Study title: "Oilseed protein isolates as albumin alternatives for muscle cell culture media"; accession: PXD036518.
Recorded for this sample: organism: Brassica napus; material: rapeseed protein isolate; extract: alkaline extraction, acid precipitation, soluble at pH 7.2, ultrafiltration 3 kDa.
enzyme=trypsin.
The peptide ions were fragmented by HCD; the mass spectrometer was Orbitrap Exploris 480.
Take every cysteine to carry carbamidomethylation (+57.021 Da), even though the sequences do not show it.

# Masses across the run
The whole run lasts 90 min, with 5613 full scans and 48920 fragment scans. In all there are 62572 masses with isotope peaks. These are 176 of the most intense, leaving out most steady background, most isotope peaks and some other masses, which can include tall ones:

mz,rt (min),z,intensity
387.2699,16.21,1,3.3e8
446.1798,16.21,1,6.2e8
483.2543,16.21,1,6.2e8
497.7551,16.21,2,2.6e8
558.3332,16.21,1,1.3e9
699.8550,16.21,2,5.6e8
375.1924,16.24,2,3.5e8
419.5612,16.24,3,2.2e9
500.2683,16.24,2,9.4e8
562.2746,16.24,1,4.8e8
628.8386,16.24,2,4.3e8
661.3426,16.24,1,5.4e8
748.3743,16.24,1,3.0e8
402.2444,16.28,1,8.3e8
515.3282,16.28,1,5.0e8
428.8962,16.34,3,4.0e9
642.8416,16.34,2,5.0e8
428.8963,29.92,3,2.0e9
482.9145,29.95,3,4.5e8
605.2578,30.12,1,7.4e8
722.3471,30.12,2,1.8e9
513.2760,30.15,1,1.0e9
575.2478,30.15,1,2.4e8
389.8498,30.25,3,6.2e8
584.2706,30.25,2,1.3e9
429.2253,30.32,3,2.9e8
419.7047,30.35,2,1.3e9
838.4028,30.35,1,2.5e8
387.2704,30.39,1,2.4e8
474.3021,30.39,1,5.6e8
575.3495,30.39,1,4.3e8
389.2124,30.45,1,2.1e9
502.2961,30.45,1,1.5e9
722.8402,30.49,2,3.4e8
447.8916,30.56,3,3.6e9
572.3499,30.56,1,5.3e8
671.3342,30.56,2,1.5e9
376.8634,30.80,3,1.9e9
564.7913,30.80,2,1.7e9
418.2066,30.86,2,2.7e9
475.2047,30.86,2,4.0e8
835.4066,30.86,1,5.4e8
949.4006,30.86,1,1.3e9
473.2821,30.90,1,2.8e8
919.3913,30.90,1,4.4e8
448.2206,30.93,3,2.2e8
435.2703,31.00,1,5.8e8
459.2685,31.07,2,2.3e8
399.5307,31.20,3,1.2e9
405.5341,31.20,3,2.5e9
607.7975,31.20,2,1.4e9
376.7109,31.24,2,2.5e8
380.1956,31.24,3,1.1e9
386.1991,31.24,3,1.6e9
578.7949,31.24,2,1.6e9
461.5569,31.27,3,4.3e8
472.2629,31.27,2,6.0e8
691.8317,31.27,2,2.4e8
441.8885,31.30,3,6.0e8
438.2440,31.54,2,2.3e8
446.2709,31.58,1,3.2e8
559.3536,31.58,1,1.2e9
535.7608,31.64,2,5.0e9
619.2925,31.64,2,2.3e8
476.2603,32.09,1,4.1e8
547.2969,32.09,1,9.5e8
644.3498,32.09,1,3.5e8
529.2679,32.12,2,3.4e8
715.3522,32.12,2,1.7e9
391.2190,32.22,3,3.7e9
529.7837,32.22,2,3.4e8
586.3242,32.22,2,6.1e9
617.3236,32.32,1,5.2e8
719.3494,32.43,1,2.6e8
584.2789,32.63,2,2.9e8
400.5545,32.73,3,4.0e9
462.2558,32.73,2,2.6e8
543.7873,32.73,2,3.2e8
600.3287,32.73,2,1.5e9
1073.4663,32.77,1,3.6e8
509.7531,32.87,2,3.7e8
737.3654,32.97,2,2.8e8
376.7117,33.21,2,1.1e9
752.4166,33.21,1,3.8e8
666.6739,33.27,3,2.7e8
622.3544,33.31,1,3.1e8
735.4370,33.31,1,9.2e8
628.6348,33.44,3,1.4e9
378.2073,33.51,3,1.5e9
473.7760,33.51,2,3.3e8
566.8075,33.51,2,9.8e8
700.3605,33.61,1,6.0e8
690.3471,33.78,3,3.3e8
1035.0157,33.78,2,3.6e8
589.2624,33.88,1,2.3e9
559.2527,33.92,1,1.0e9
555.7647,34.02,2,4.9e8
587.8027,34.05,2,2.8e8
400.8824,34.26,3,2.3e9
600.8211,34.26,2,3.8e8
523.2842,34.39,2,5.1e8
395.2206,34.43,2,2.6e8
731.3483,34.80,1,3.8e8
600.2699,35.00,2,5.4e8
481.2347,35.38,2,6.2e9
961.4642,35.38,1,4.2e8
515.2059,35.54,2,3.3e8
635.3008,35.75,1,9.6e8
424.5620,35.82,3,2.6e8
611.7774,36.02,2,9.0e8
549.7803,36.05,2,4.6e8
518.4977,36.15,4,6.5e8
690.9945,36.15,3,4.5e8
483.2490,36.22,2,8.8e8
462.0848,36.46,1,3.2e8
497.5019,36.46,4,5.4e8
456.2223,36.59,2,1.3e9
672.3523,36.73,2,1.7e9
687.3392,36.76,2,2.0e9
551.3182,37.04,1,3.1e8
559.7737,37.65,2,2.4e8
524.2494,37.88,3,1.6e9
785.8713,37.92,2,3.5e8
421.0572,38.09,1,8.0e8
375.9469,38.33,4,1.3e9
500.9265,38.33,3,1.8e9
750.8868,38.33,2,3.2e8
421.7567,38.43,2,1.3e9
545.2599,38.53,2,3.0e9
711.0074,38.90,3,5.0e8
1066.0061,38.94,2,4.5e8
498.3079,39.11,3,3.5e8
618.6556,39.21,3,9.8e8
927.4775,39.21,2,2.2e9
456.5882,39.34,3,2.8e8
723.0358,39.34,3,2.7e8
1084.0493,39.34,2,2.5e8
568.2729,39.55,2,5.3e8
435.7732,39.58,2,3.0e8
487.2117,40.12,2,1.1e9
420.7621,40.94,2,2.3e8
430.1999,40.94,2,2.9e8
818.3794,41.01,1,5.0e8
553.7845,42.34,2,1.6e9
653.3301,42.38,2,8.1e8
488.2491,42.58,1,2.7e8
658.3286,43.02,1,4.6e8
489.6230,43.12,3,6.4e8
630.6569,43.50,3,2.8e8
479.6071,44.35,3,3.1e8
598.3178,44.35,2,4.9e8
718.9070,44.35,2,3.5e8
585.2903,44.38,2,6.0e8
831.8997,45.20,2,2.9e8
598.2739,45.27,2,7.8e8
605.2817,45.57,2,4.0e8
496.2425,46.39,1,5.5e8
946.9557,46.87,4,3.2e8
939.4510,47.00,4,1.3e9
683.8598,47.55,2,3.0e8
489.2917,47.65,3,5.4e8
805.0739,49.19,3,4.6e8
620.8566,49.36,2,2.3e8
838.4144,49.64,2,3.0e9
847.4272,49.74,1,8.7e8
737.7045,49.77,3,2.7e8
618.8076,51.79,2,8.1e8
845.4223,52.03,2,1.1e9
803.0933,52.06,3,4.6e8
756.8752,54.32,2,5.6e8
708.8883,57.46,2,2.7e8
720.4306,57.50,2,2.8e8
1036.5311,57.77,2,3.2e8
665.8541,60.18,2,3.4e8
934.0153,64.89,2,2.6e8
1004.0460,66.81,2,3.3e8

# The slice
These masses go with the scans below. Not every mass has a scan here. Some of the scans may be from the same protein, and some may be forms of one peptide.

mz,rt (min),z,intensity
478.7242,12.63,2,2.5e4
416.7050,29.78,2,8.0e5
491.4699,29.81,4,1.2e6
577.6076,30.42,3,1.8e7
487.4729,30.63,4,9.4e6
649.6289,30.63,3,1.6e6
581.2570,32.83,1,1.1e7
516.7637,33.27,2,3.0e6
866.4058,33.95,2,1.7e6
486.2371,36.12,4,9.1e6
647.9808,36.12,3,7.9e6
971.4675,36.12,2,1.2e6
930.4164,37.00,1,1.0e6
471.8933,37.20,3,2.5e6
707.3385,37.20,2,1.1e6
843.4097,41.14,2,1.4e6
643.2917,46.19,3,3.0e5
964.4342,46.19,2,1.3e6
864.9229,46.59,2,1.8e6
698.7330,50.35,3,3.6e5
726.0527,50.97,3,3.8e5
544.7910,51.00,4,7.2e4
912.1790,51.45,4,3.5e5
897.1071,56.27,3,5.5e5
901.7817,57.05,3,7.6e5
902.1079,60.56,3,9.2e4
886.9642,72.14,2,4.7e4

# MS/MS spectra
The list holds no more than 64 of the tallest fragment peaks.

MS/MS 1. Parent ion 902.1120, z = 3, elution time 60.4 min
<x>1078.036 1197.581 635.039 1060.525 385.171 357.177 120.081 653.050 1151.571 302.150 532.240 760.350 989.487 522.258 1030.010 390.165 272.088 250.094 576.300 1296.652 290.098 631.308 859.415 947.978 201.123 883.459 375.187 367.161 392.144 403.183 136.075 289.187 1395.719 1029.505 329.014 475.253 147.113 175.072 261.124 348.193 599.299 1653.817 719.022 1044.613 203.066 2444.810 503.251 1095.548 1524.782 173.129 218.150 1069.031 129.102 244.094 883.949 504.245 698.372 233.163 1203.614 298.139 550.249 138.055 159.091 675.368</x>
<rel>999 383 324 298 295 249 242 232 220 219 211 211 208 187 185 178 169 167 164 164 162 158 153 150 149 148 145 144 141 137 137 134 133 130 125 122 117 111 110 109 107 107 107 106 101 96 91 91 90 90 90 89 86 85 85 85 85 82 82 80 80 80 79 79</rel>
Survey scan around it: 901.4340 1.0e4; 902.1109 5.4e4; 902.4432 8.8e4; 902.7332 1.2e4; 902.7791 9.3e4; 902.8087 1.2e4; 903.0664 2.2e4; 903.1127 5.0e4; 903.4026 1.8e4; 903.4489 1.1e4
Possible identities:
* SN(+0.98)SLFPYELQEVVHANAEVTGEAAK (confidence 0.98)
Protein: a variant or close relative of Chitin-binding type-1 domain-containing protein (HID58_044311, A0ABQ8BKE8)
Annotation:
147.113,y_1+
218.150,y_2+
289.187,y_3+
475.253,y_5+
576.300,y_6+
675.368,y_7+
989.487,y_10+
1060.525,y_11+
1197.581,y_12+
599.299,y_12++
1296.652,y_13+
1395.719,y_14+
698.372,y_14++
883.459,y_17++
947.978,y_18++
1029.505,y_19++
1078.036,y_20++
1151.571,y_21++
203.066,b_2+
290.098,b_3+
403.183,b_4+
550.249,b_5+
129.102,y_1-H2O+
201.123,y_2-NH3+
522.258,y_11-NH3++
1069.031,y_20-H2O++
272.088,b_3-H2O+
385.171,b_4-H2O+
532.240,b_5-H2O+
175.072,a_2+
375.187,a_4+
261.124,int(PY)
348.193,int(SLF)
357.177,int(QEV)
390.165,int(PYE)
503.251,int(PYEL)
631.308,int(PYELQ)
760.350,int(PYELQE)
120.081,imm F
136.075,imm Y
1030.010,y_19++ iso1

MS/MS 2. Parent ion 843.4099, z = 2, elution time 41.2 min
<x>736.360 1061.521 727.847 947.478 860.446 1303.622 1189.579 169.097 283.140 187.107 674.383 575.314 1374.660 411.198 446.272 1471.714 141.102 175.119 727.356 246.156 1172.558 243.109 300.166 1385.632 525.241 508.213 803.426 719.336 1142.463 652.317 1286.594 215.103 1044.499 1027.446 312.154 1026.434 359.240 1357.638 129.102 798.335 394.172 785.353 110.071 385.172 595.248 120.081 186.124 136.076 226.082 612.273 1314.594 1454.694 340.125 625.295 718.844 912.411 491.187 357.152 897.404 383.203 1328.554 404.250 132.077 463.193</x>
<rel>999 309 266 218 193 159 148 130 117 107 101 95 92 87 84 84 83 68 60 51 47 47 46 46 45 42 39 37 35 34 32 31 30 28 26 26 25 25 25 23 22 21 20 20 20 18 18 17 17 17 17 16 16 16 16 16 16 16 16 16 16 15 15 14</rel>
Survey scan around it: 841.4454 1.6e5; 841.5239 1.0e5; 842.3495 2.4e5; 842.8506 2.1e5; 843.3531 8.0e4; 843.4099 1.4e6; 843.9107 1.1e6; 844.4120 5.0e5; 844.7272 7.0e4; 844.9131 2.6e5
Possible identities:
* DVPANQNSGEVESLAR (confidence 0.99)
Protein: a variant or close relative of Chitin-binding type-1 domain-containing protein (HID58_044311, A0ABQ8BKE8)
Annotation:
175.119,y_1+
246.156,y_2+
359.240,y_3+
446.272,y_4+
575.314,y_5+
674.383,y_6+
803.426,y_7+
860.446,y_8+
947.478,y_9+
1061.521,y_10+
1189.579,y_11+
1303.622,y_12+
652.317,y_12++
1374.660,y_13+
1471.714,y_14+
736.360,y_14++
215.103,b_2+
312.154,b_3+
625.295,b_6+
1044.499,y_10-NH3+
1172.558,y_11-NH3+
1286.594,y_12-NH3+
1357.638,y_13-NH3+
1454.694,y_14-NH3+
727.356,y_14-H2O++
727.847,y_14-NH3++
187.107,a_2+
141.102,int(PA-CO)
169.097,int(PA)
243.109,int(NQ)
283.140,int(PAN)
357.152,int(NQN)
411.198,int(PANQ)
525.241,int(PANQN)
612.273,int(PANQNS)

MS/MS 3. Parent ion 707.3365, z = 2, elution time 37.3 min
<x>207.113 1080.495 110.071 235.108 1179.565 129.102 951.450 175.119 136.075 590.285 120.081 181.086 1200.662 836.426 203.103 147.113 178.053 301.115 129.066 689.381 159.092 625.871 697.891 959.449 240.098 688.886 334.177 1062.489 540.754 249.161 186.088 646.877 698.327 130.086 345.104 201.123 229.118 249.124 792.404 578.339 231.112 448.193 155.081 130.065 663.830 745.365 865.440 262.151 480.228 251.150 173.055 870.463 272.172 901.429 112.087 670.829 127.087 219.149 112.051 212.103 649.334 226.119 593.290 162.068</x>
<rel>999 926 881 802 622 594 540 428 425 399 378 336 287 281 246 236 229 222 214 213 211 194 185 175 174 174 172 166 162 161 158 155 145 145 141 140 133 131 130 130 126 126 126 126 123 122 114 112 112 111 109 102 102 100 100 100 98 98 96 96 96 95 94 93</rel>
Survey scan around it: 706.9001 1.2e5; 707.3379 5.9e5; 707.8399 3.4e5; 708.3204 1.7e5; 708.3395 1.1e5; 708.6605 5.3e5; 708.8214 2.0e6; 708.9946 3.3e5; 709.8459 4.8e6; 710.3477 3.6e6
Possible identities:
* SFVEDEEQFRK (confidence 0.99)
Protein: hypothetical protein (DARMORV10_C03P29520.1, A0A816I943)
Annotation:
147.113,y_1+
578.339,y_4+
836.426,y_6+
951.450,y_7+
1080.495,y_8+
540.754,y_8++
1179.565,y_9+
590.285,y_9++
235.108,b_2+
334.177,b_3+
129.102,y_1-H2O+
130.086,y_1-NH3+
689.381,y_5-H2O+
1062.489,y_8-H2O+
207.113,a_2+
698.327,p-H2O++
201.123,int(VE-CO)
229.118,int(VE)
112.087,imm R-NH3
120.081,imm F

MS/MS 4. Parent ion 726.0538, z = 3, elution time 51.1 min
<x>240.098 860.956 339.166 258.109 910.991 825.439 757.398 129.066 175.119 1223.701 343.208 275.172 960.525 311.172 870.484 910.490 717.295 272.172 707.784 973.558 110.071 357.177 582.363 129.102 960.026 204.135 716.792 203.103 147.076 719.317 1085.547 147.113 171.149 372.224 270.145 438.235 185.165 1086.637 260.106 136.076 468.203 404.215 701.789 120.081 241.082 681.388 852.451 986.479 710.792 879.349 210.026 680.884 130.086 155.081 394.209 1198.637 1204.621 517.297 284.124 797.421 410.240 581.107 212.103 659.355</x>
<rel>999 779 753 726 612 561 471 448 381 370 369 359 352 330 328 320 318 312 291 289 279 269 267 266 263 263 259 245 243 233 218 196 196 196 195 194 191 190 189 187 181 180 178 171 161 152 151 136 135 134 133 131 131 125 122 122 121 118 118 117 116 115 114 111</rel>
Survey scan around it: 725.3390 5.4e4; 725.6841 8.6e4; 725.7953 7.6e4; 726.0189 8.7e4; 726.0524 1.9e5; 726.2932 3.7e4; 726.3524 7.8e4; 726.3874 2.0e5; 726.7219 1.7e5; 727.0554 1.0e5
Possible identities:
* EQVVAGTMHHLTLEIIEAGK (confidence 0.99)
Protein: Chitin-binding type-1 domain-containing protein (HID58_044311, A0ABQ8BKE8)
Annotation:
147.113,y_1+
204.135,y_2+
275.172,y_3+
404.215,y_4+
517.297,y_5+
973.558,y_9+
1086.637,y_10+
1223.701,y_11+
680.884,y_12++
825.439,y_15++
860.956,y_16++
910.490,y_17++
960.026,y_18++
258.109,b_2+
357.177,b_3+
129.102,y_1-H2O+
130.086,y_1-NH3+
852.451,y_16-NH3++
240.098,b_2-H2O+
241.082,b_2-NH3+
339.166,b_3-H2O+
438.235,b_4-H2O+
129.066,int(AG)
110.071,imm H
681.388,y_12++ iso1
910.991,y_17++ iso1
960.525,y_18++ iso1

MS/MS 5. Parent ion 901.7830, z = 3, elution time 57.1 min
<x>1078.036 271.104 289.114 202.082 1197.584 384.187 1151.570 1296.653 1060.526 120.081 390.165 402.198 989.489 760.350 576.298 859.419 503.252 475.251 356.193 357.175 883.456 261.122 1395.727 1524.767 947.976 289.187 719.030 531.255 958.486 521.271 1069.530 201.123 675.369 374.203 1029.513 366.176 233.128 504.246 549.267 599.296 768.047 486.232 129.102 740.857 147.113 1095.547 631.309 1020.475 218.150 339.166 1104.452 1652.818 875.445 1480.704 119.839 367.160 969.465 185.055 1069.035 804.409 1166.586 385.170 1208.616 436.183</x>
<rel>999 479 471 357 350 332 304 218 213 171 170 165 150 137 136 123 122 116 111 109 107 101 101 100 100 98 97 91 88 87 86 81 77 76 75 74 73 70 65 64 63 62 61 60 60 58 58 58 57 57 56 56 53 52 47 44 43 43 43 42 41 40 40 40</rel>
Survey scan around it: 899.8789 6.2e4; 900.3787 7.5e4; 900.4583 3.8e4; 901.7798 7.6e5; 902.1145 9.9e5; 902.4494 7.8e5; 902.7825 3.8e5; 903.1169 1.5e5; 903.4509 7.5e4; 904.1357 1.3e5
Relative to scan 1, the neutral mass is about 0.99 Da lighter. Recurring here: that scan's y_12++, y_13+, y_14+, y_17++, y_18++, y_19++, y_20++ and y_21++. Moved by the same mass: that scan's b_2+ to 202.082, b_3+ to 289.114, b_4+ to 402.198, b_5+ to 549.267.
Possible identities:
* SNSLFPYELQEVVHANAEVTGEAAK (confidence 0.99)
Protein: a variant or close relative of Chitin-binding type-1 domain-containing protein (HID58_044311, A0ABQ8BKE8)
Annotation:
147.113,y_1+
218.150,y_2+
289.187,y_3+
475.251,y_5+
576.298,y_6+
675.369,y_7+
804.409,y_8+
875.445,y_9+
989.489,y_10+
1060.526,y_11+
1197.584,y_12+
599.296,y_12++
1296.653,y_13+
1395.727,y_14+
1524.767,y_15+
1652.818,y_16+
883.456,y_17++
947.976,y_18++
1029.513,y_19++
1078.036,y_20++
1151.570,y_21++
202.082,b_2+
289.114,b_3+
402.198,b_4+
549.267,b_5+
129.102,y_1-H2O+
201.123,y_2-NH3+
1069.035,y_20-H2O++
1069.530,y_20-NH3++
185.055,b_2-NH3+
271.104,b_3-H2O+
384.187,b_4-H2O+
385.170,b_4-NH3+
531.255,b_5-H2O+
261.122,a_3+
374.203,a_4+
521.271,a_5+
339.166,int(QEV-H2O)
357.175,int(QEV)
390.165,int(PYE)
503.252,int(PYEL)
631.309,int(PYELQ)
760.350,int(PYELQE)
120.081,imm F

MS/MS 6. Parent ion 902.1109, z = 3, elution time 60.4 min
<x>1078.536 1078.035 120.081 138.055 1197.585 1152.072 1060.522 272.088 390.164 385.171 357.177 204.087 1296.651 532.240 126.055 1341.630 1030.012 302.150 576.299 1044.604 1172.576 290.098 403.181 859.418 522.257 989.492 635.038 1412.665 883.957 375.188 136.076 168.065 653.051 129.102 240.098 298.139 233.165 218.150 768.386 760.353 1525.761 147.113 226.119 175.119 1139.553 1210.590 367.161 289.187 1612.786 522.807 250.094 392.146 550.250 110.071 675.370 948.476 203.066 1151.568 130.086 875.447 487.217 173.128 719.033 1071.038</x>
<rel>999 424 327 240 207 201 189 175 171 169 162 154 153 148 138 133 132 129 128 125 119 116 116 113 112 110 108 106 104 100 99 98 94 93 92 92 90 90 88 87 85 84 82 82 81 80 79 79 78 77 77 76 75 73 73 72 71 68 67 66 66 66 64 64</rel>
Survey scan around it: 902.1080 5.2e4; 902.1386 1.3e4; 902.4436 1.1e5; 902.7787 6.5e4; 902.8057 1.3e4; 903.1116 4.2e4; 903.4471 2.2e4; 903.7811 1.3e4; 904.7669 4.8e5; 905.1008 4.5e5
The same precursor as scan 1 and at about the same time. Recurring here: scan 1's y_6+, y_7+, y_10+, y_11+, y_12+, y_13+, y_20++ and y_21++.
Possible identities:
* SN(+0.98)SLFPYELQEVVHANAEVTGEAAK (confidence 0.98)
Protein: a variant or close relative of Chitin-binding type-1 domain-containing protein (HID58_044311, A0ABQ8BKE8)
Annotation:
147.113,y_1+
218.150,y_2+
289.187,y_3+
576.299,y_6+
675.370,y_7+
875.447,y_9+
989.492,y_10+
1060.522,y_11+
1197.585,y_12+
1296.651,y_13+
1078.035,y_20++
1151.568,y_21++
203.066,b_2+
290.098,b_3+
403.181,b_4+
550.250,b_5+
129.102,y_1-H2O+
130.086,y_1-NH3+
522.257,y_11-NH3++
272.088,b_3-H2O+
385.171,b_4-H2O+
532.240,b_5-H2O+
375.188,a_4+
357.177,int(QEV)
390.164,int(PYE)
760.353,int(PYELQE)
110.071,imm H
120.081,imm F
136.076,imm Y
1078.536,y_20++ iso1

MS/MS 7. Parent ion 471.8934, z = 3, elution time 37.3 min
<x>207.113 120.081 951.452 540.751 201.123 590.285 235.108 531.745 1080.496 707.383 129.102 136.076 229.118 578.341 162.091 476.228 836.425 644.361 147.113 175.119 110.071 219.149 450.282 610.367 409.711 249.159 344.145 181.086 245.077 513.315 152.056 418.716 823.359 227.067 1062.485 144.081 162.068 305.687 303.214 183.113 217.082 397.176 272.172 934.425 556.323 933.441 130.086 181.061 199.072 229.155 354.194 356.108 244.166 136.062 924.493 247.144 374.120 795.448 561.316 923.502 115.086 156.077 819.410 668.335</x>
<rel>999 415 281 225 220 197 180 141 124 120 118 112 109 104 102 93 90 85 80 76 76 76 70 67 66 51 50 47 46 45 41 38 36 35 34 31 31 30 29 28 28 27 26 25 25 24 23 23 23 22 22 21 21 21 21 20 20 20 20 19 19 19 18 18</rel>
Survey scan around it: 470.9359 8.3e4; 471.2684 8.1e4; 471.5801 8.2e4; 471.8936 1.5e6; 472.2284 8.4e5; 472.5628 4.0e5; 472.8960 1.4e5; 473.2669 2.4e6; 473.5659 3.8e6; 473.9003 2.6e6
Same neutral mass as scan 3, in a different charge state and at about the same time. Shared peaks include that scan's b_2+, y_1+, y_4+, y_6+, y_7+, y_8+, y_8++ and y_9++.
Possible identities:
* SFVEDEEQFRK (confidence 0.99)
Protein: hypothetical protein (DARMORV10_C03P29520.1, A0A816I943)
Annotation:
147.113,y_1+
303.214,y_2+
450.282,y_3+
578.341,y_4+
707.383,y_5+
354.194,y_5++
836.425,y_6+
418.716,y_6++
951.452,y_7+
476.228,y_7++
1080.496,y_8+
540.751,y_8++
590.285,y_9++
235.108,b_2+
129.102,y_1-H2O+
130.086,y_1-NH3+
561.316,y_4-NH3+
409.711,y_6-H2O++
933.441,y_7-H2O+
934.425,y_7-NH3+
1062.485,y_8-H2O+
531.745,y_8-H2O++
207.113,a_2+
201.123,int(VE-CO)
217.082,int(ED-CO)
219.149,int(FV-CO)
227.067,int(ED-H2O)
229.118,int(VE)
245.077,int(ED)
247.144,int(FV)
344.145,int(VED)
356.108,int(EDE-H2O)
374.120,int(EDE)
120.081,imm F

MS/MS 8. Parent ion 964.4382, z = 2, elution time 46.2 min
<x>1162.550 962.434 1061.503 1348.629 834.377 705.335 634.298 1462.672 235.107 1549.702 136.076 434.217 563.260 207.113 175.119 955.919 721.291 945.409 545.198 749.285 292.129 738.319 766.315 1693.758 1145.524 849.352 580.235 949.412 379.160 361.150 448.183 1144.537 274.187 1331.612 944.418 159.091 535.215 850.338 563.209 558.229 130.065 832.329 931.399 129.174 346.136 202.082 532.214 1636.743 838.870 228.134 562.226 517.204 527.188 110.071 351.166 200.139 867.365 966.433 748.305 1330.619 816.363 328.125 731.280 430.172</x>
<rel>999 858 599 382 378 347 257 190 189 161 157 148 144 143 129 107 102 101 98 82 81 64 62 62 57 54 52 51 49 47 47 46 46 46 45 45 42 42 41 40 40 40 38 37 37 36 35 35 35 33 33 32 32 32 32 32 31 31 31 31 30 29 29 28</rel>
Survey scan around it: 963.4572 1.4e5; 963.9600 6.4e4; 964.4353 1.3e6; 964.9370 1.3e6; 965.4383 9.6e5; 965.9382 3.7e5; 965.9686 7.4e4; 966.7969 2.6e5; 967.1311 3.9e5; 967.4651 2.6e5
Possible identities:
* YAGSSNWTVQEAAECVR (confidence 0.99)
Protein: Enoyl-[acyl-carrier-protein] reductase [NADH], chloroplastic (P80030)
Annotation:
175.119,y_1+
274.187,y_2+
434.217,y_3+
563.260,y_4+
634.298,y_5+
705.335,y_6+
834.377,y_7+
962.434,y_8+
1061.503,y_9+
1162.550,y_10+
1348.629,y_11+
1462.672,y_12+
1549.702,y_13+
1636.743,y_14+
1693.758,y_15+
235.107,b_2+
292.129,b_3+
379.160,b_4+
580.235,b_6+
766.315,b_7+
867.365,b_8+
966.433,b_9+
816.363,y_7-H2O+
944.418,y_8-H2O+
945.409,y_8-NH3+
1144.537,y_10-H2O+
1145.524,y_10-NH3+
1330.619,y_11-H2O+
1331.612,y_11-NH3+
838.870,y_15-NH3++
361.150,b_4-H2O+
448.183,b_5-H2O+
562.226,b_6-H2O+
563.209,b_6-NH3+
748.305,b_7-H2O+
749.285,b_7-NH3+
849.352,b_8-H2O+
850.338,b_8-NH3+
949.412,b_9-NH3+
207.113,a_2+
351.166,a_4+
738.319,a_7+
955.919,p-NH3++
200.139,int(VQ-CO)
202.082,int(SN)
228.134,int(VQ)
346.136,int(GSSN)
136.076,imm Y
159.091,imm W

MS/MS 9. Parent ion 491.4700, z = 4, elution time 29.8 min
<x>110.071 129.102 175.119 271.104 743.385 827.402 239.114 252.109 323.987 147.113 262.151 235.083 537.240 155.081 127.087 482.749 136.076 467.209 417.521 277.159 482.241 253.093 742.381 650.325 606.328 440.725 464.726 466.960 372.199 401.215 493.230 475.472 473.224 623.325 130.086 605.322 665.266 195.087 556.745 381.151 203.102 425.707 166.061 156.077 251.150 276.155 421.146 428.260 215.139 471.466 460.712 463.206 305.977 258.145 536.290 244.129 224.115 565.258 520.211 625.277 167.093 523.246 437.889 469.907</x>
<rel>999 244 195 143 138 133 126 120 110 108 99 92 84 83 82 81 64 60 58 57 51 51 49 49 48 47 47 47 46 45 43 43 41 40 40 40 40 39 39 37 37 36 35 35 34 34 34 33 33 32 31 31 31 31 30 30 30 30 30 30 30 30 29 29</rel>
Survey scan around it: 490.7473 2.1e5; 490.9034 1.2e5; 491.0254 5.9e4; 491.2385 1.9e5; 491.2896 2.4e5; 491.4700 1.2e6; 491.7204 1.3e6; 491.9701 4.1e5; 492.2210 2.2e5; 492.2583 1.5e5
Possible identities:
* NHEGVLHLNHM(+15.99)EQHHD (confidence 0.90)
Protein: Chitin-binding type-1 domain-containing protein (HID58_044311, A0ABQ8BKE8)
Annotation:
271.104,y_2+
665.266,y_5+
252.109,b_2+
381.151,b_3+
537.240,b_5+
650.325,b_6+
253.093,y_2-H2O+
235.083,b_2-NH3+
421.146,b_4-NH3+
520.211,b_5-NH3+
224.115,a_2+
475.472,p-CH4SO++++
110.071,imm H

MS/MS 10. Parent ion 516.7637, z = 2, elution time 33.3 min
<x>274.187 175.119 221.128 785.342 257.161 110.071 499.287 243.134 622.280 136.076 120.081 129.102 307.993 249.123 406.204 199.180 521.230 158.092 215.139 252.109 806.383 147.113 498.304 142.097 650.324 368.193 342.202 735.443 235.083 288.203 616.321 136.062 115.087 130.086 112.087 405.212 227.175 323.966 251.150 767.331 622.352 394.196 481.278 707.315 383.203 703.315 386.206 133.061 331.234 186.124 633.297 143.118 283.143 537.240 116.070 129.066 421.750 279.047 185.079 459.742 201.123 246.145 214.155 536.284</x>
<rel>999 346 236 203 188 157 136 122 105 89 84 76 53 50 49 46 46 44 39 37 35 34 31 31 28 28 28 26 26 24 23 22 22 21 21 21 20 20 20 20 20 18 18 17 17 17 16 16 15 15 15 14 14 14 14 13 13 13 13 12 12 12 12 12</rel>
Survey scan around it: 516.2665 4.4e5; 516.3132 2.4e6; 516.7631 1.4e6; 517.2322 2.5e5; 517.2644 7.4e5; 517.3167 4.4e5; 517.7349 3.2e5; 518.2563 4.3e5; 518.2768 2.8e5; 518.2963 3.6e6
Relative to scan 9, this peptide measures about 930.34 Da lighter. The peaks in common include scan 9's b_2+, b_5+ and b_6+.
Possible identities:
* NHEGVLHLN (confidence 0.80)
Protein: Chitin-binding type-1 domain-containing protein (HID58_044311, A0ABQ8BKE8), if the peptide is right
Annotation:
133.061,y_1+
246.145,y_2+
383.203,y_3+
459.742,y_8++
252.109,b_2+
537.240,b_5+
650.324,b_6+
394.196,b_7++
235.083,b_2-NH3+
633.297,b_6-NH3+
110.071,imm H

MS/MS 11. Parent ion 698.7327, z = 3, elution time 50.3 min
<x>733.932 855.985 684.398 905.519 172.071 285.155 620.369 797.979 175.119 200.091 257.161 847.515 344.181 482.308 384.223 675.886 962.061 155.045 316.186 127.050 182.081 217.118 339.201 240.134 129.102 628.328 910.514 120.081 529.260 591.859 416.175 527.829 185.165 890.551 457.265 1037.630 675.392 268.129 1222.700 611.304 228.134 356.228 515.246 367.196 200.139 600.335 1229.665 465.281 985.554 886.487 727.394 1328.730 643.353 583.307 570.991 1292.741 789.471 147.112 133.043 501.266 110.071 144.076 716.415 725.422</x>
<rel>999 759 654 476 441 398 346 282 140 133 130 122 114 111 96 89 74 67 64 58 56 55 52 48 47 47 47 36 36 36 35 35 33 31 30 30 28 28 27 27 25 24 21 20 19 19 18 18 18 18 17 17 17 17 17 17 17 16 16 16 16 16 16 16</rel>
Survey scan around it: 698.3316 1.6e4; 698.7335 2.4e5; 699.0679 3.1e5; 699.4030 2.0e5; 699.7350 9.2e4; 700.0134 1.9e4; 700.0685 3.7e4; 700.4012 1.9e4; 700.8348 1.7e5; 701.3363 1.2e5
Possible identities: unassigned

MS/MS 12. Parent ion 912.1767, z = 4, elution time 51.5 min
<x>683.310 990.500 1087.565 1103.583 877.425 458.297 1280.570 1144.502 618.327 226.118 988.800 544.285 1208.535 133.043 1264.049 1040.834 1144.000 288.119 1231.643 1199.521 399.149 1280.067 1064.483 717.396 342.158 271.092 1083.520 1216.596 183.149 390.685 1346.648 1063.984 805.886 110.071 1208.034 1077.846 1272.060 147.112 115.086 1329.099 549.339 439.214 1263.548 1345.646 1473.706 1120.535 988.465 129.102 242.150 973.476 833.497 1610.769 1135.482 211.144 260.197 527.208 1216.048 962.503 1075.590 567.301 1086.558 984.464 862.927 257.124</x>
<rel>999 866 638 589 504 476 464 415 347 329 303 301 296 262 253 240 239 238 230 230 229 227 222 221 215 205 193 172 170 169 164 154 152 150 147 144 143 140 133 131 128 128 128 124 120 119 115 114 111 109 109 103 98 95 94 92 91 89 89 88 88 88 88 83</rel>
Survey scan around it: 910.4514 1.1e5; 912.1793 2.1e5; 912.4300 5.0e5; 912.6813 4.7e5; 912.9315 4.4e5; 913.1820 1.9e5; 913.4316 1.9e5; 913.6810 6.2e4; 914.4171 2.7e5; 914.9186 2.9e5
Possible identities: unknown

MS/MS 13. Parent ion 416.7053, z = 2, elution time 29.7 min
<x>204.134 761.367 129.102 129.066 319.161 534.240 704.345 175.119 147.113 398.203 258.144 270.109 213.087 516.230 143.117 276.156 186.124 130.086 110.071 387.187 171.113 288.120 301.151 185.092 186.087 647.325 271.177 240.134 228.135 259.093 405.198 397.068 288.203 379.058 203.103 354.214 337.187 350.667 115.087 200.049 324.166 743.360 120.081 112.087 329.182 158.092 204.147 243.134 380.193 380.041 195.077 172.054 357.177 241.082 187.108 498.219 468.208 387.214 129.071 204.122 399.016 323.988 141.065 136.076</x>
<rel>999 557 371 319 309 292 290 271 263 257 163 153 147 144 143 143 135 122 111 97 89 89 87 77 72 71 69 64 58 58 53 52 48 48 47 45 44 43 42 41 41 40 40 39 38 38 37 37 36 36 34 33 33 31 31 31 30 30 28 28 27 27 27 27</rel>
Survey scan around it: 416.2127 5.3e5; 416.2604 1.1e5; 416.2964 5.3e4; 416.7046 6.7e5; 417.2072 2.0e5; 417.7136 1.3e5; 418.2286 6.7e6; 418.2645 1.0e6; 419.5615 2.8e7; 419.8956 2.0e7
Possible identities:
* AGGLEEEK (confidence 0.99)
Protein: Cysteine protease (HID58_082249, A0ABQ7Y9Z8)
Annotation:
147.113,y_1+
276.156,y_2+
405.198,y_3+
534.240,y_4+
647.325,y_5+
324.166,y_5++
704.345,y_6+
761.367,y_7+
129.066,b_2+
186.087,b_3+
129.102,y_1-H2O+
130.086,y_1-NH3+
258.144,y_2-H2O+
387.187,y_3-H2O+
516.230,y_4-H2O+
743.360,y_7-H2O+
158.092,a_3+
228.135,int(GGL)
357.177,int(GGLE)

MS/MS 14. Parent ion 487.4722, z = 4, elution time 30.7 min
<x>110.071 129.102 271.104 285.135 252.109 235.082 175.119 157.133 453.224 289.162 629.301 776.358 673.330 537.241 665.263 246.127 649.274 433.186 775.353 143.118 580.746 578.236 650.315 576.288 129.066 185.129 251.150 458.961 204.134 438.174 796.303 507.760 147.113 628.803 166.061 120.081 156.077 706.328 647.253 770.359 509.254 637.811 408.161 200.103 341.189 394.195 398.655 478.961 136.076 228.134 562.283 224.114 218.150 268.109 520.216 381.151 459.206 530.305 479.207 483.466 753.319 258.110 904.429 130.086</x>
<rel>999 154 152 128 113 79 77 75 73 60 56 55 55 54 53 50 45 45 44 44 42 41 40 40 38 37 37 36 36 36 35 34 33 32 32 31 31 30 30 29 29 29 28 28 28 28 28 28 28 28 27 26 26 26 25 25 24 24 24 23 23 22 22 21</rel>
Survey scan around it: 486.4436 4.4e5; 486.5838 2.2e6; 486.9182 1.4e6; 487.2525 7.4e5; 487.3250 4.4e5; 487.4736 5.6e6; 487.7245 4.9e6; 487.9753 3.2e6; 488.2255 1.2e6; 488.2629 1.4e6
Against scan 9, the neutral mass is about 15.99 Da lighter. Shared peaks include scan 9's b_2+, b_3+, b_5+, y_2+ and y_5+.
Possible identities:
* NHEGVLHLNHMEQHHD (confidence 0.99)
Protein: Chitin-binding type-1 domain-containing protein (HID58_044311, A0ABQ8BKE8)
Annotation:
271.104,y_2+
408.161,y_3+
665.263,y_5+
796.303,y_6+
398.655,y_6++
580.746,y_9++
649.274,y_10++
433.186,y_10+++
458.961,y_15++++
252.109,b_2+
381.151,b_3+
438.174,b_4+
537.241,b_5+
394.195,b_7++
507.760,b_9++
576.288,b_10++
706.328,b_12++
770.359,b_13++
647.253,y_5-H2O+
775.353,y_13-NH3++
235.082,b_2-NH3+
520.216,b_5-NH3+
224.114,a_2+
228.134,int(LN)
251.150,int(LH)
258.110,int(EQ)
110.071,imm H

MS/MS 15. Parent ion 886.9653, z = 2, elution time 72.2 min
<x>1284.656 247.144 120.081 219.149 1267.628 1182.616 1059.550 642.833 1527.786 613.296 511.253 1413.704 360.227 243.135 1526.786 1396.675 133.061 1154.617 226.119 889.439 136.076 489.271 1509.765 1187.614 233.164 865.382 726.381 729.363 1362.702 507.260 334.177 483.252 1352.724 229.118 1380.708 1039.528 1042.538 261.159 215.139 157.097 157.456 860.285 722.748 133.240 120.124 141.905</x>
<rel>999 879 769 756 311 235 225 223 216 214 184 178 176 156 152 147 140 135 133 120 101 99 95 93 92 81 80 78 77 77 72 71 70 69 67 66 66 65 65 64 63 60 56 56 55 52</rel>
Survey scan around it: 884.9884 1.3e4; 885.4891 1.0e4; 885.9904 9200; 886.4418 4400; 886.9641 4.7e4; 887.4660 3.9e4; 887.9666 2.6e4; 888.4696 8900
Possible identities:
* FVEITPSLYSFEKGR (confidence 0.55)
* FVIETPSLYSFEKGR (confidence 0.25)
Protein: hypothetical protein (DARMORV10_A09P25910.1, A0A816P0X8), if the peptide is right
Annotation for the first candidate:
642.833,y_11++
1526.786,y_13+
247.144,b_2+
489.271,b_4+
1284.656,b_11+
1413.704,b_12+
1267.628,y_11-NH3+
1380.708,y_12-NH3+
1509.765,y_13-NH3+
219.149,a_2+
215.139,int(IT)
229.118,int(VE)
243.135,int(EI)
511.253,int(LYSF)
120.081,imm F
136.076,imm Y
1527.786,y_13+ iso1

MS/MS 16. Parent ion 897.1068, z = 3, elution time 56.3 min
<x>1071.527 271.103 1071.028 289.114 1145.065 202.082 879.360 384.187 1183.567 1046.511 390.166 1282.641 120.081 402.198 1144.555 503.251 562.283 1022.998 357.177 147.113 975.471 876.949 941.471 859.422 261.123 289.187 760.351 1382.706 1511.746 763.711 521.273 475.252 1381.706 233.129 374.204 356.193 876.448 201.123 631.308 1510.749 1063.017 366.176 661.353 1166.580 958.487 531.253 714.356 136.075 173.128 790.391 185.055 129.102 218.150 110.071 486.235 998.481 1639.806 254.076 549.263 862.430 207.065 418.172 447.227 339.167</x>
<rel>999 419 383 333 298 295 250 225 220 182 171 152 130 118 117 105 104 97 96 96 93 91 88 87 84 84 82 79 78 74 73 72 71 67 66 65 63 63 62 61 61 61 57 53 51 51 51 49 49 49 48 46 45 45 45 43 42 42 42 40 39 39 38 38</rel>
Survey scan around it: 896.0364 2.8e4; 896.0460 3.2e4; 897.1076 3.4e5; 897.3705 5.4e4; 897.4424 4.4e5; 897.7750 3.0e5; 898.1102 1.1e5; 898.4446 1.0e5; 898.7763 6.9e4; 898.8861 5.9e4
Possible identities:
* SNSLFPYELQEVVHANAEVSGEAAK (confidence 0.99)
Protein: Chitin-binding type-1 domain-containing protein (HID58_044311, A0ABQ8BKE8)
Annotation:
147.113,y_1+
218.150,y_2+
289.187,y_3+
475.252,y_5+
562.283,y_6+
661.353,y_7+
790.391,y_8+
975.471,y_10+
1046.511,y_11+
1183.567,y_12+
1282.641,y_13+
1381.706,y_14+
1510.749,y_15+
876.448,y_17++
1071.028,y_20++
1144.555,y_21++
202.082,b_2+
289.114,b_3+
402.198,b_4+
549.263,b_5+
129.102,y_1-H2O+
201.123,y_2-NH3+
185.055,b_2-NH3+
271.103,b_3-H2O+
384.187,b_4-H2O+
531.253,b_5-H2O+
261.123,a_3+
374.204,a_4+
521.273,a_5+
339.167,int(QEV-H2O)
357.177,int(QEV)
390.166,int(PYE)
503.251,int(PYEL)
631.308,int(PYELQ)
760.351,int(PYELQE)
110.071,imm H
120.081,imm F
136.075,imm Y
876.949,y_17++ iso1
1145.065,y_21++ iso1
1382.706,y_14+ iso1
1511.746,y_15+ iso1

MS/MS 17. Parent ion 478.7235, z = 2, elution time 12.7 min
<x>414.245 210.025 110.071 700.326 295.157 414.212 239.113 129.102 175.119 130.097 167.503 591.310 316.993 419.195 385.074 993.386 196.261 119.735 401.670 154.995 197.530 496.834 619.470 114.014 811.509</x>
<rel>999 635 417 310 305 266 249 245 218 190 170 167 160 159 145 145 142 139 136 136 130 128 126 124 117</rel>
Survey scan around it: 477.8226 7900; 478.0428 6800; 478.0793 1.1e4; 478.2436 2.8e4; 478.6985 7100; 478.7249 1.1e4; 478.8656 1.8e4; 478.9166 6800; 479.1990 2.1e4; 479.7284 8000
Possible identities: no confident match

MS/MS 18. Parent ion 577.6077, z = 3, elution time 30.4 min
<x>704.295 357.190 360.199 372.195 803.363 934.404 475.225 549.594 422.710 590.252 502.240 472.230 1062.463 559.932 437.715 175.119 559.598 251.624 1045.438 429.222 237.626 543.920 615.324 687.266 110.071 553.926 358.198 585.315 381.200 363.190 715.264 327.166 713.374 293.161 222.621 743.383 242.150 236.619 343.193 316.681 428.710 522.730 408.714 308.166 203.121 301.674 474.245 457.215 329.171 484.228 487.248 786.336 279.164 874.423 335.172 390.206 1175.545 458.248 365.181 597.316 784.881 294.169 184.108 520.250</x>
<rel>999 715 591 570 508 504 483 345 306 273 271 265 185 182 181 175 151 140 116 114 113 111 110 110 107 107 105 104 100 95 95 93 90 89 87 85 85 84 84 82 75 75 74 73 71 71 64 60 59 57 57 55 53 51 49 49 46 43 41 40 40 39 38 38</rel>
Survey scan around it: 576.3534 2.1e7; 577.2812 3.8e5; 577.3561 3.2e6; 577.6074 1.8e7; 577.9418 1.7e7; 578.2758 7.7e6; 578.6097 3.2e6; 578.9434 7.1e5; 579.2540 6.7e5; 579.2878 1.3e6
Possible identities: unknown

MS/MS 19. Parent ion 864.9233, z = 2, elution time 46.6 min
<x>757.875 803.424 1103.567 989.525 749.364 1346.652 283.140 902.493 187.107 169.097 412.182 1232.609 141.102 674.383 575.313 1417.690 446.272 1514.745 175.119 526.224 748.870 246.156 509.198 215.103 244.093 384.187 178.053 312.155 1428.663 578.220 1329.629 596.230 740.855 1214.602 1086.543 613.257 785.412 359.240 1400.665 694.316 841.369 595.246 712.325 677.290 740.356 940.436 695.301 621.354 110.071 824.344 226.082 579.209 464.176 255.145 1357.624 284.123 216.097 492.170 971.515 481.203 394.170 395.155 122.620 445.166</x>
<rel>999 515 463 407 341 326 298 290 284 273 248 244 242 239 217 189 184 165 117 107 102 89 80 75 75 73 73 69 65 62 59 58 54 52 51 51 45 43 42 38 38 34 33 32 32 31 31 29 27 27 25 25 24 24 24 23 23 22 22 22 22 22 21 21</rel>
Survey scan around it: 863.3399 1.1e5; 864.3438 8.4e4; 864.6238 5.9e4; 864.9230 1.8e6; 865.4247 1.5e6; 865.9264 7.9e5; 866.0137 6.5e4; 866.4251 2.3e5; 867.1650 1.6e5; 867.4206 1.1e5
Possible identities:
* DVPANENSVEVESLAR (confidence 0.99)
Protein: Chitin-binding type-1 domain-containing protein (HID58_044311, A0ABQ8BKE8)
Annotation:
175.119,y_1+
246.156,y_2+
359.240,y_3+
446.272,y_4+
575.313,y_5+
674.383,y_6+
803.424,y_7+
902.493,y_8+
989.525,y_9+
1103.567,y_10+
1232.609,y_11+
1346.652,y_12+
1417.690,y_13+
1514.745,y_14+
757.875,y_14++
215.103,b_2+
312.155,b_3+
785.412,y_7-H2O+
971.515,y_9-H2O+
1086.543,y_10-NH3+
1214.602,y_11-H2O+
1329.629,y_12-NH3+
1400.665,y_13-NH3+
748.870,y_14-H2O++
749.364,y_14-NH3++
187.107,a_2+
141.102,int(PA-CO)
169.097,int(PA)
216.097,int(NE-CO)
226.082,int(NE-H2O)
244.093,int(NE)
283.140,int(PAN)
412.182,int(PANE)
445.166,int(NENS)
526.224,int(PANEN)
613.257,int(PANENS)

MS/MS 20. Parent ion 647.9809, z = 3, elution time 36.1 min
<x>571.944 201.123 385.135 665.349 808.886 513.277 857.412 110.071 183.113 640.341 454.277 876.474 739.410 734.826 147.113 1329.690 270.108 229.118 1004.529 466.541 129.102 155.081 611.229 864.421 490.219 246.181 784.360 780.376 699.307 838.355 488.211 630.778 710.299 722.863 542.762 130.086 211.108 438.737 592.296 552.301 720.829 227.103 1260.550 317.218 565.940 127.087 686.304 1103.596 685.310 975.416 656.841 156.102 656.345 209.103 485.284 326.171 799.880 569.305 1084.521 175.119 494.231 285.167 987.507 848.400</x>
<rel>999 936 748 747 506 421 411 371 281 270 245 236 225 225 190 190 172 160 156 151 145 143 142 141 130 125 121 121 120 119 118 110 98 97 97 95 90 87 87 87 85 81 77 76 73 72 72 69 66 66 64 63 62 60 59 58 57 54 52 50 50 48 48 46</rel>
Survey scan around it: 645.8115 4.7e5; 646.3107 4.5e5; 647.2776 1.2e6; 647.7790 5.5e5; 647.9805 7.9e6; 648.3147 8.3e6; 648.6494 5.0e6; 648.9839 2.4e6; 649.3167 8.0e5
Possible identities:
* EVPGDDPEVQHVADHAVK (confidence 0.99)
Protein: Chitin-binding type-1 domain-containing protein (HID58_044311, A0ABQ8BKE8)
Annotation:
147.113,y_1+
246.181,y_2+
317.218,y_3+
454.277,y_4+
569.305,y_5+
640.341,y_6+
739.410,y_7+
876.474,y_8+
438.737,y_8++
1004.529,y_9+
1103.596,y_10+
552.301,y_10++
1329.690,y_12+
665.349,y_12++
722.863,y_13++
780.376,y_14++
808.886,y_15++
857.412,y_16++
571.944,y_16+++
229.118,b_2+
326.171,b_3+
710.299,b_7+
129.102,y_1-H2O+
130.086,y_1-NH3+
987.507,y_9-NH3+
656.345,y_12-H2O++
656.841,y_12-NH3++
799.880,y_15-H2O++
848.400,y_16-H2O++
211.108,b_2-H2O+
201.123,a_2+
127.087,int(PG-CO)
155.081,int(PG)
209.103,int(HA)
227.103,int(PE)
270.108,int(PGD)
385.135,int(PGDD)
611.229,int(PGDDPE)
110.071,imm H

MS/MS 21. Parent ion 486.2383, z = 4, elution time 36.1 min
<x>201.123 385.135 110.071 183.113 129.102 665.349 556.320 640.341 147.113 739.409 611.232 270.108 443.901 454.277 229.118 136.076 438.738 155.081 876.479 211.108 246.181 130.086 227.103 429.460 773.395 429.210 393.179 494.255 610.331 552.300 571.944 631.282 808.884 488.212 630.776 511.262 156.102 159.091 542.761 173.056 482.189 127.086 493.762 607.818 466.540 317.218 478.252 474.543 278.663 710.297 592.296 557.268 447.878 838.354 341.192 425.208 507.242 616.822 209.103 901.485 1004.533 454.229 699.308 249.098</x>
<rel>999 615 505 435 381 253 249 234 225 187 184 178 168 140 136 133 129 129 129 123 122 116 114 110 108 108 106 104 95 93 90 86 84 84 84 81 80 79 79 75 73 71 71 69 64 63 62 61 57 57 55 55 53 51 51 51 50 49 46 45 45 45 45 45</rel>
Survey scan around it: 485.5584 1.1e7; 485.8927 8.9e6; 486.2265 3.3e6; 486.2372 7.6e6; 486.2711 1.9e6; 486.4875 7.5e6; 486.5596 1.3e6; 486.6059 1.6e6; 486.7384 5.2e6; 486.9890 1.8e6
The same neutral mass as scan 20, at another charge and at about the same time. The peaks in common include that scan's y_6+, y_7+, y_8++, y_9+, y_10++, y_12++, y_15++ and y_16+++.
Possible identities:
* EVPGDDPEVQHVADHAVK (confidence 0.99)
Protein: Chitin-binding type-1 domain-containing protein (HID58_044311, A0ABQ8BKE8)
Annotation:
147.113,y_1+
246.181,y_2+
317.218,y_3+
454.277,y_4+
640.341,y_6+
739.409,y_7+
438.738,y_8++
1004.533,y_9+
552.300,y_10++
616.822,y_11++
665.349,y_12++
443.901,y_12+++
808.884,y_15++
571.944,y_16+++
429.210,y_16++++
229.118,b_2+
710.297,b_7+
129.102,y_1-H2O+
130.086,y_1-NH3+
493.762,y_9-H2O++
494.255,y_9-NH3++
607.818,y_11-H2O++
211.108,b_2-H2O+
201.123,a_2+
127.086,int(PG-CO)
155.081,int(PG)
173.056,int(GD)
209.103,int(HA)
227.103,int(PE)
270.108,int(PGD)
385.135,int(PGDD)
454.229,int(PEVQ)
482.189,int(PGDDP)
611.232,int(PGDDPE)
110.071,imm H
429.460,y_16++++ iso1

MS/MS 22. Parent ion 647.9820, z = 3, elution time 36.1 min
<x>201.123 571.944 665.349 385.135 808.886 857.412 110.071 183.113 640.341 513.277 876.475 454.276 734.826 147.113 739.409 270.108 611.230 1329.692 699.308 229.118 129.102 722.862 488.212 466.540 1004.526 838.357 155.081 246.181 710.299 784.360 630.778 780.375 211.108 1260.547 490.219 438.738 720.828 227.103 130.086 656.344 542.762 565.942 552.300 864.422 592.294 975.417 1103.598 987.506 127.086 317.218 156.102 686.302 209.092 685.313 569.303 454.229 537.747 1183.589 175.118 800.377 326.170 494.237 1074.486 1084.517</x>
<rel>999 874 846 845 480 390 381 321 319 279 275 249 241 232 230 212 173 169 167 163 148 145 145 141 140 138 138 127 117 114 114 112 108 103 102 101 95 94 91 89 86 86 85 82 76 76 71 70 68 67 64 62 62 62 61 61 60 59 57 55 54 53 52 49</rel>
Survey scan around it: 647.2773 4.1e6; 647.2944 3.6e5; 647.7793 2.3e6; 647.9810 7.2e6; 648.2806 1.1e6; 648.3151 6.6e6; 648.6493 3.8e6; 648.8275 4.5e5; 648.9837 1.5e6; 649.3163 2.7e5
Same neutral mass as scan 21, at another charge and at about the same time. The peaks in common include scan 21's y_6+, y_7+, y_8++, y_9+, y_10++, y_12++, y_15++ and y_16+++.
Possible identities:
* EVPGDDPEVQHVADHAVK (confidence 0.99)
Protein: Chitin-binding type-1 domain-containing protein (HID58_044311, A0ABQ8BKE8)
Annotation:
147.113,y_1+
246.181,y_2+
317.218,y_3+
454.276,y_4+
569.303,y_5+
640.341,y_6+
739.409,y_7+
876.475,y_8+
438.738,y_8++
1004.526,y_9+
1103.598,y_10+
552.300,y_10++
1329.692,y_12+
665.349,y_12++
722.862,y_13++
780.375,y_14++
808.886,y_15++
857.412,y_16++
571.944,y_16+++
229.118,b_2+
326.170,b_3+
710.299,b_7+
129.102,y_1-H2O+
130.086,y_1-NH3+
987.506,y_9-NH3+
656.344,y_12-H2O++
800.377,y_15-NH3++
211.108,b_2-H2O+
201.123,a_2+
127.086,int(PG-CO)
155.081,int(PG)
209.092,int(PE-H2O)
227.103,int(PE)
270.108,int(PGD)
385.135,int(PGDD)
454.229,int(PEVQ)
494.237,int(EVQH)
611.230,int(PGDDPE)
110.071,imm H

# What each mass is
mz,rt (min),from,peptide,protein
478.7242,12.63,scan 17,unknown,-
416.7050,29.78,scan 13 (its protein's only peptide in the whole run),AGGLEEEK,Cysteine protease (A0ABQ7Y9Z8) (rests on one peptide)
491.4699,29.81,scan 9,NHEGVLHLNHM(+15.99)EQHHD,Chitin-binding type-1 domain-containing protein (A0ABQ8BKE8)
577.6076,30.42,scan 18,unknown,-
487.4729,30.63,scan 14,NHEGVLHLNHMEQHHD,Chitin-binding type-1 domain-containing protein (A0ABQ8BKE8)
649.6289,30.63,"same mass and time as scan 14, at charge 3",NHEGVLHLNHMEQHHD,Chitin-binding type-1 domain-containing protein (A0ABQ8BKE8)
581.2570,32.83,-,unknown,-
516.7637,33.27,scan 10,NHEGVLHLN (uncertain),"Chitin-binding type-1 domain-containing protein (A0ABQ8BKE8), if the peptide is right"
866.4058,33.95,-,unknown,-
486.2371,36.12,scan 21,EVPGDDPEVQHVADHAVK,Chitin-binding type-1 domain-containing protein (A0ABQ8BKE8)
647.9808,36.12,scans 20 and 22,EVPGDDPEVQHVADHAVK,Chitin-binding type-1 domain-containing protein (A0ABQ8BKE8)
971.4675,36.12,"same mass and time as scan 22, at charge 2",EVPGDDPEVQHVADHAVK,Chitin-binding type-1 domain-containing protein (A0ABQ8BKE8)
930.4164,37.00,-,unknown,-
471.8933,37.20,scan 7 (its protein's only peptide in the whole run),SFVEDEEQFRK,hypothetical protein (A0A816I943) (rests on one peptide)
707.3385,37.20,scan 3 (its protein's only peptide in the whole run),SFVEDEEQFRK,hypothetical protein (A0A816I943) (rests on one peptide)
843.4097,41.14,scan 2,DVPANQNSGEVESLAR,a variant or close relative of Chitin-binding type-1 domain-containing protein (A0ABQ8BKE8)
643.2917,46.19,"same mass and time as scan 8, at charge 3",YAGSSNWTVQEAAECVR,"Enoyl-[acyl-carrier-protein] reductase [NADH], chloroplastic (P80030)"
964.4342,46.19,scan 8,YAGSSNWTVQEAAECVR,"Enoyl-[acyl-carrier-protein] reductase [NADH], chloroplastic (P80030)"
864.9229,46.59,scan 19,DVPANENSVEVESLAR,Chitin-binding type-1 domain-containing protein (A0ABQ8BKE8)
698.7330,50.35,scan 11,unknown,-
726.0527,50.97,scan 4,EQVVAGTMHHLTLEIIEAGK,Chitin-binding type-1 domain-containing protein (A0ABQ8BKE8)
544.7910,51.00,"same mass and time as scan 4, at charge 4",EQVVAGTMHHLTLEIIEAGK,Chitin-binding type-1 domain-containing protein (A0ABQ8BKE8)
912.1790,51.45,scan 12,unknown,-
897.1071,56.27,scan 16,SNSLFPYELQEVVHANAEVSGEAAK,Chitin-binding type-1 domain-containing protein (A0ABQ8BKE8)
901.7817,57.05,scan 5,SNSLFPYELQEVVHANAEVTGEAAK,a variant or close relative of Chitin-binding type-1 domain-containing protein (A0ABQ8BKE8)
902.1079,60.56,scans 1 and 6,SN(+0.98)SLFPYELQEVVHANAEVTGEAAK,a variant or close relative of Chitin-binding type-1 domain-containing protein (A0ABQ8BKE8)
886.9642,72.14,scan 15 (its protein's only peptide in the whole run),FVEITPSLYSFEKGR (uncertain),"hypothetical protein (A0A816P0X8), if the peptide is right (rests on one peptide)"

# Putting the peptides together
- Scans 1, 2, 4, 5, 6, 9, 14, 16, 19, 20, 21 and 22: 7 peptides of Chitin-binding type-1 domain-containing protein (HID58_044311, A0ABQ8BKE8) or of its close relatives. Scan 10 may belong here too.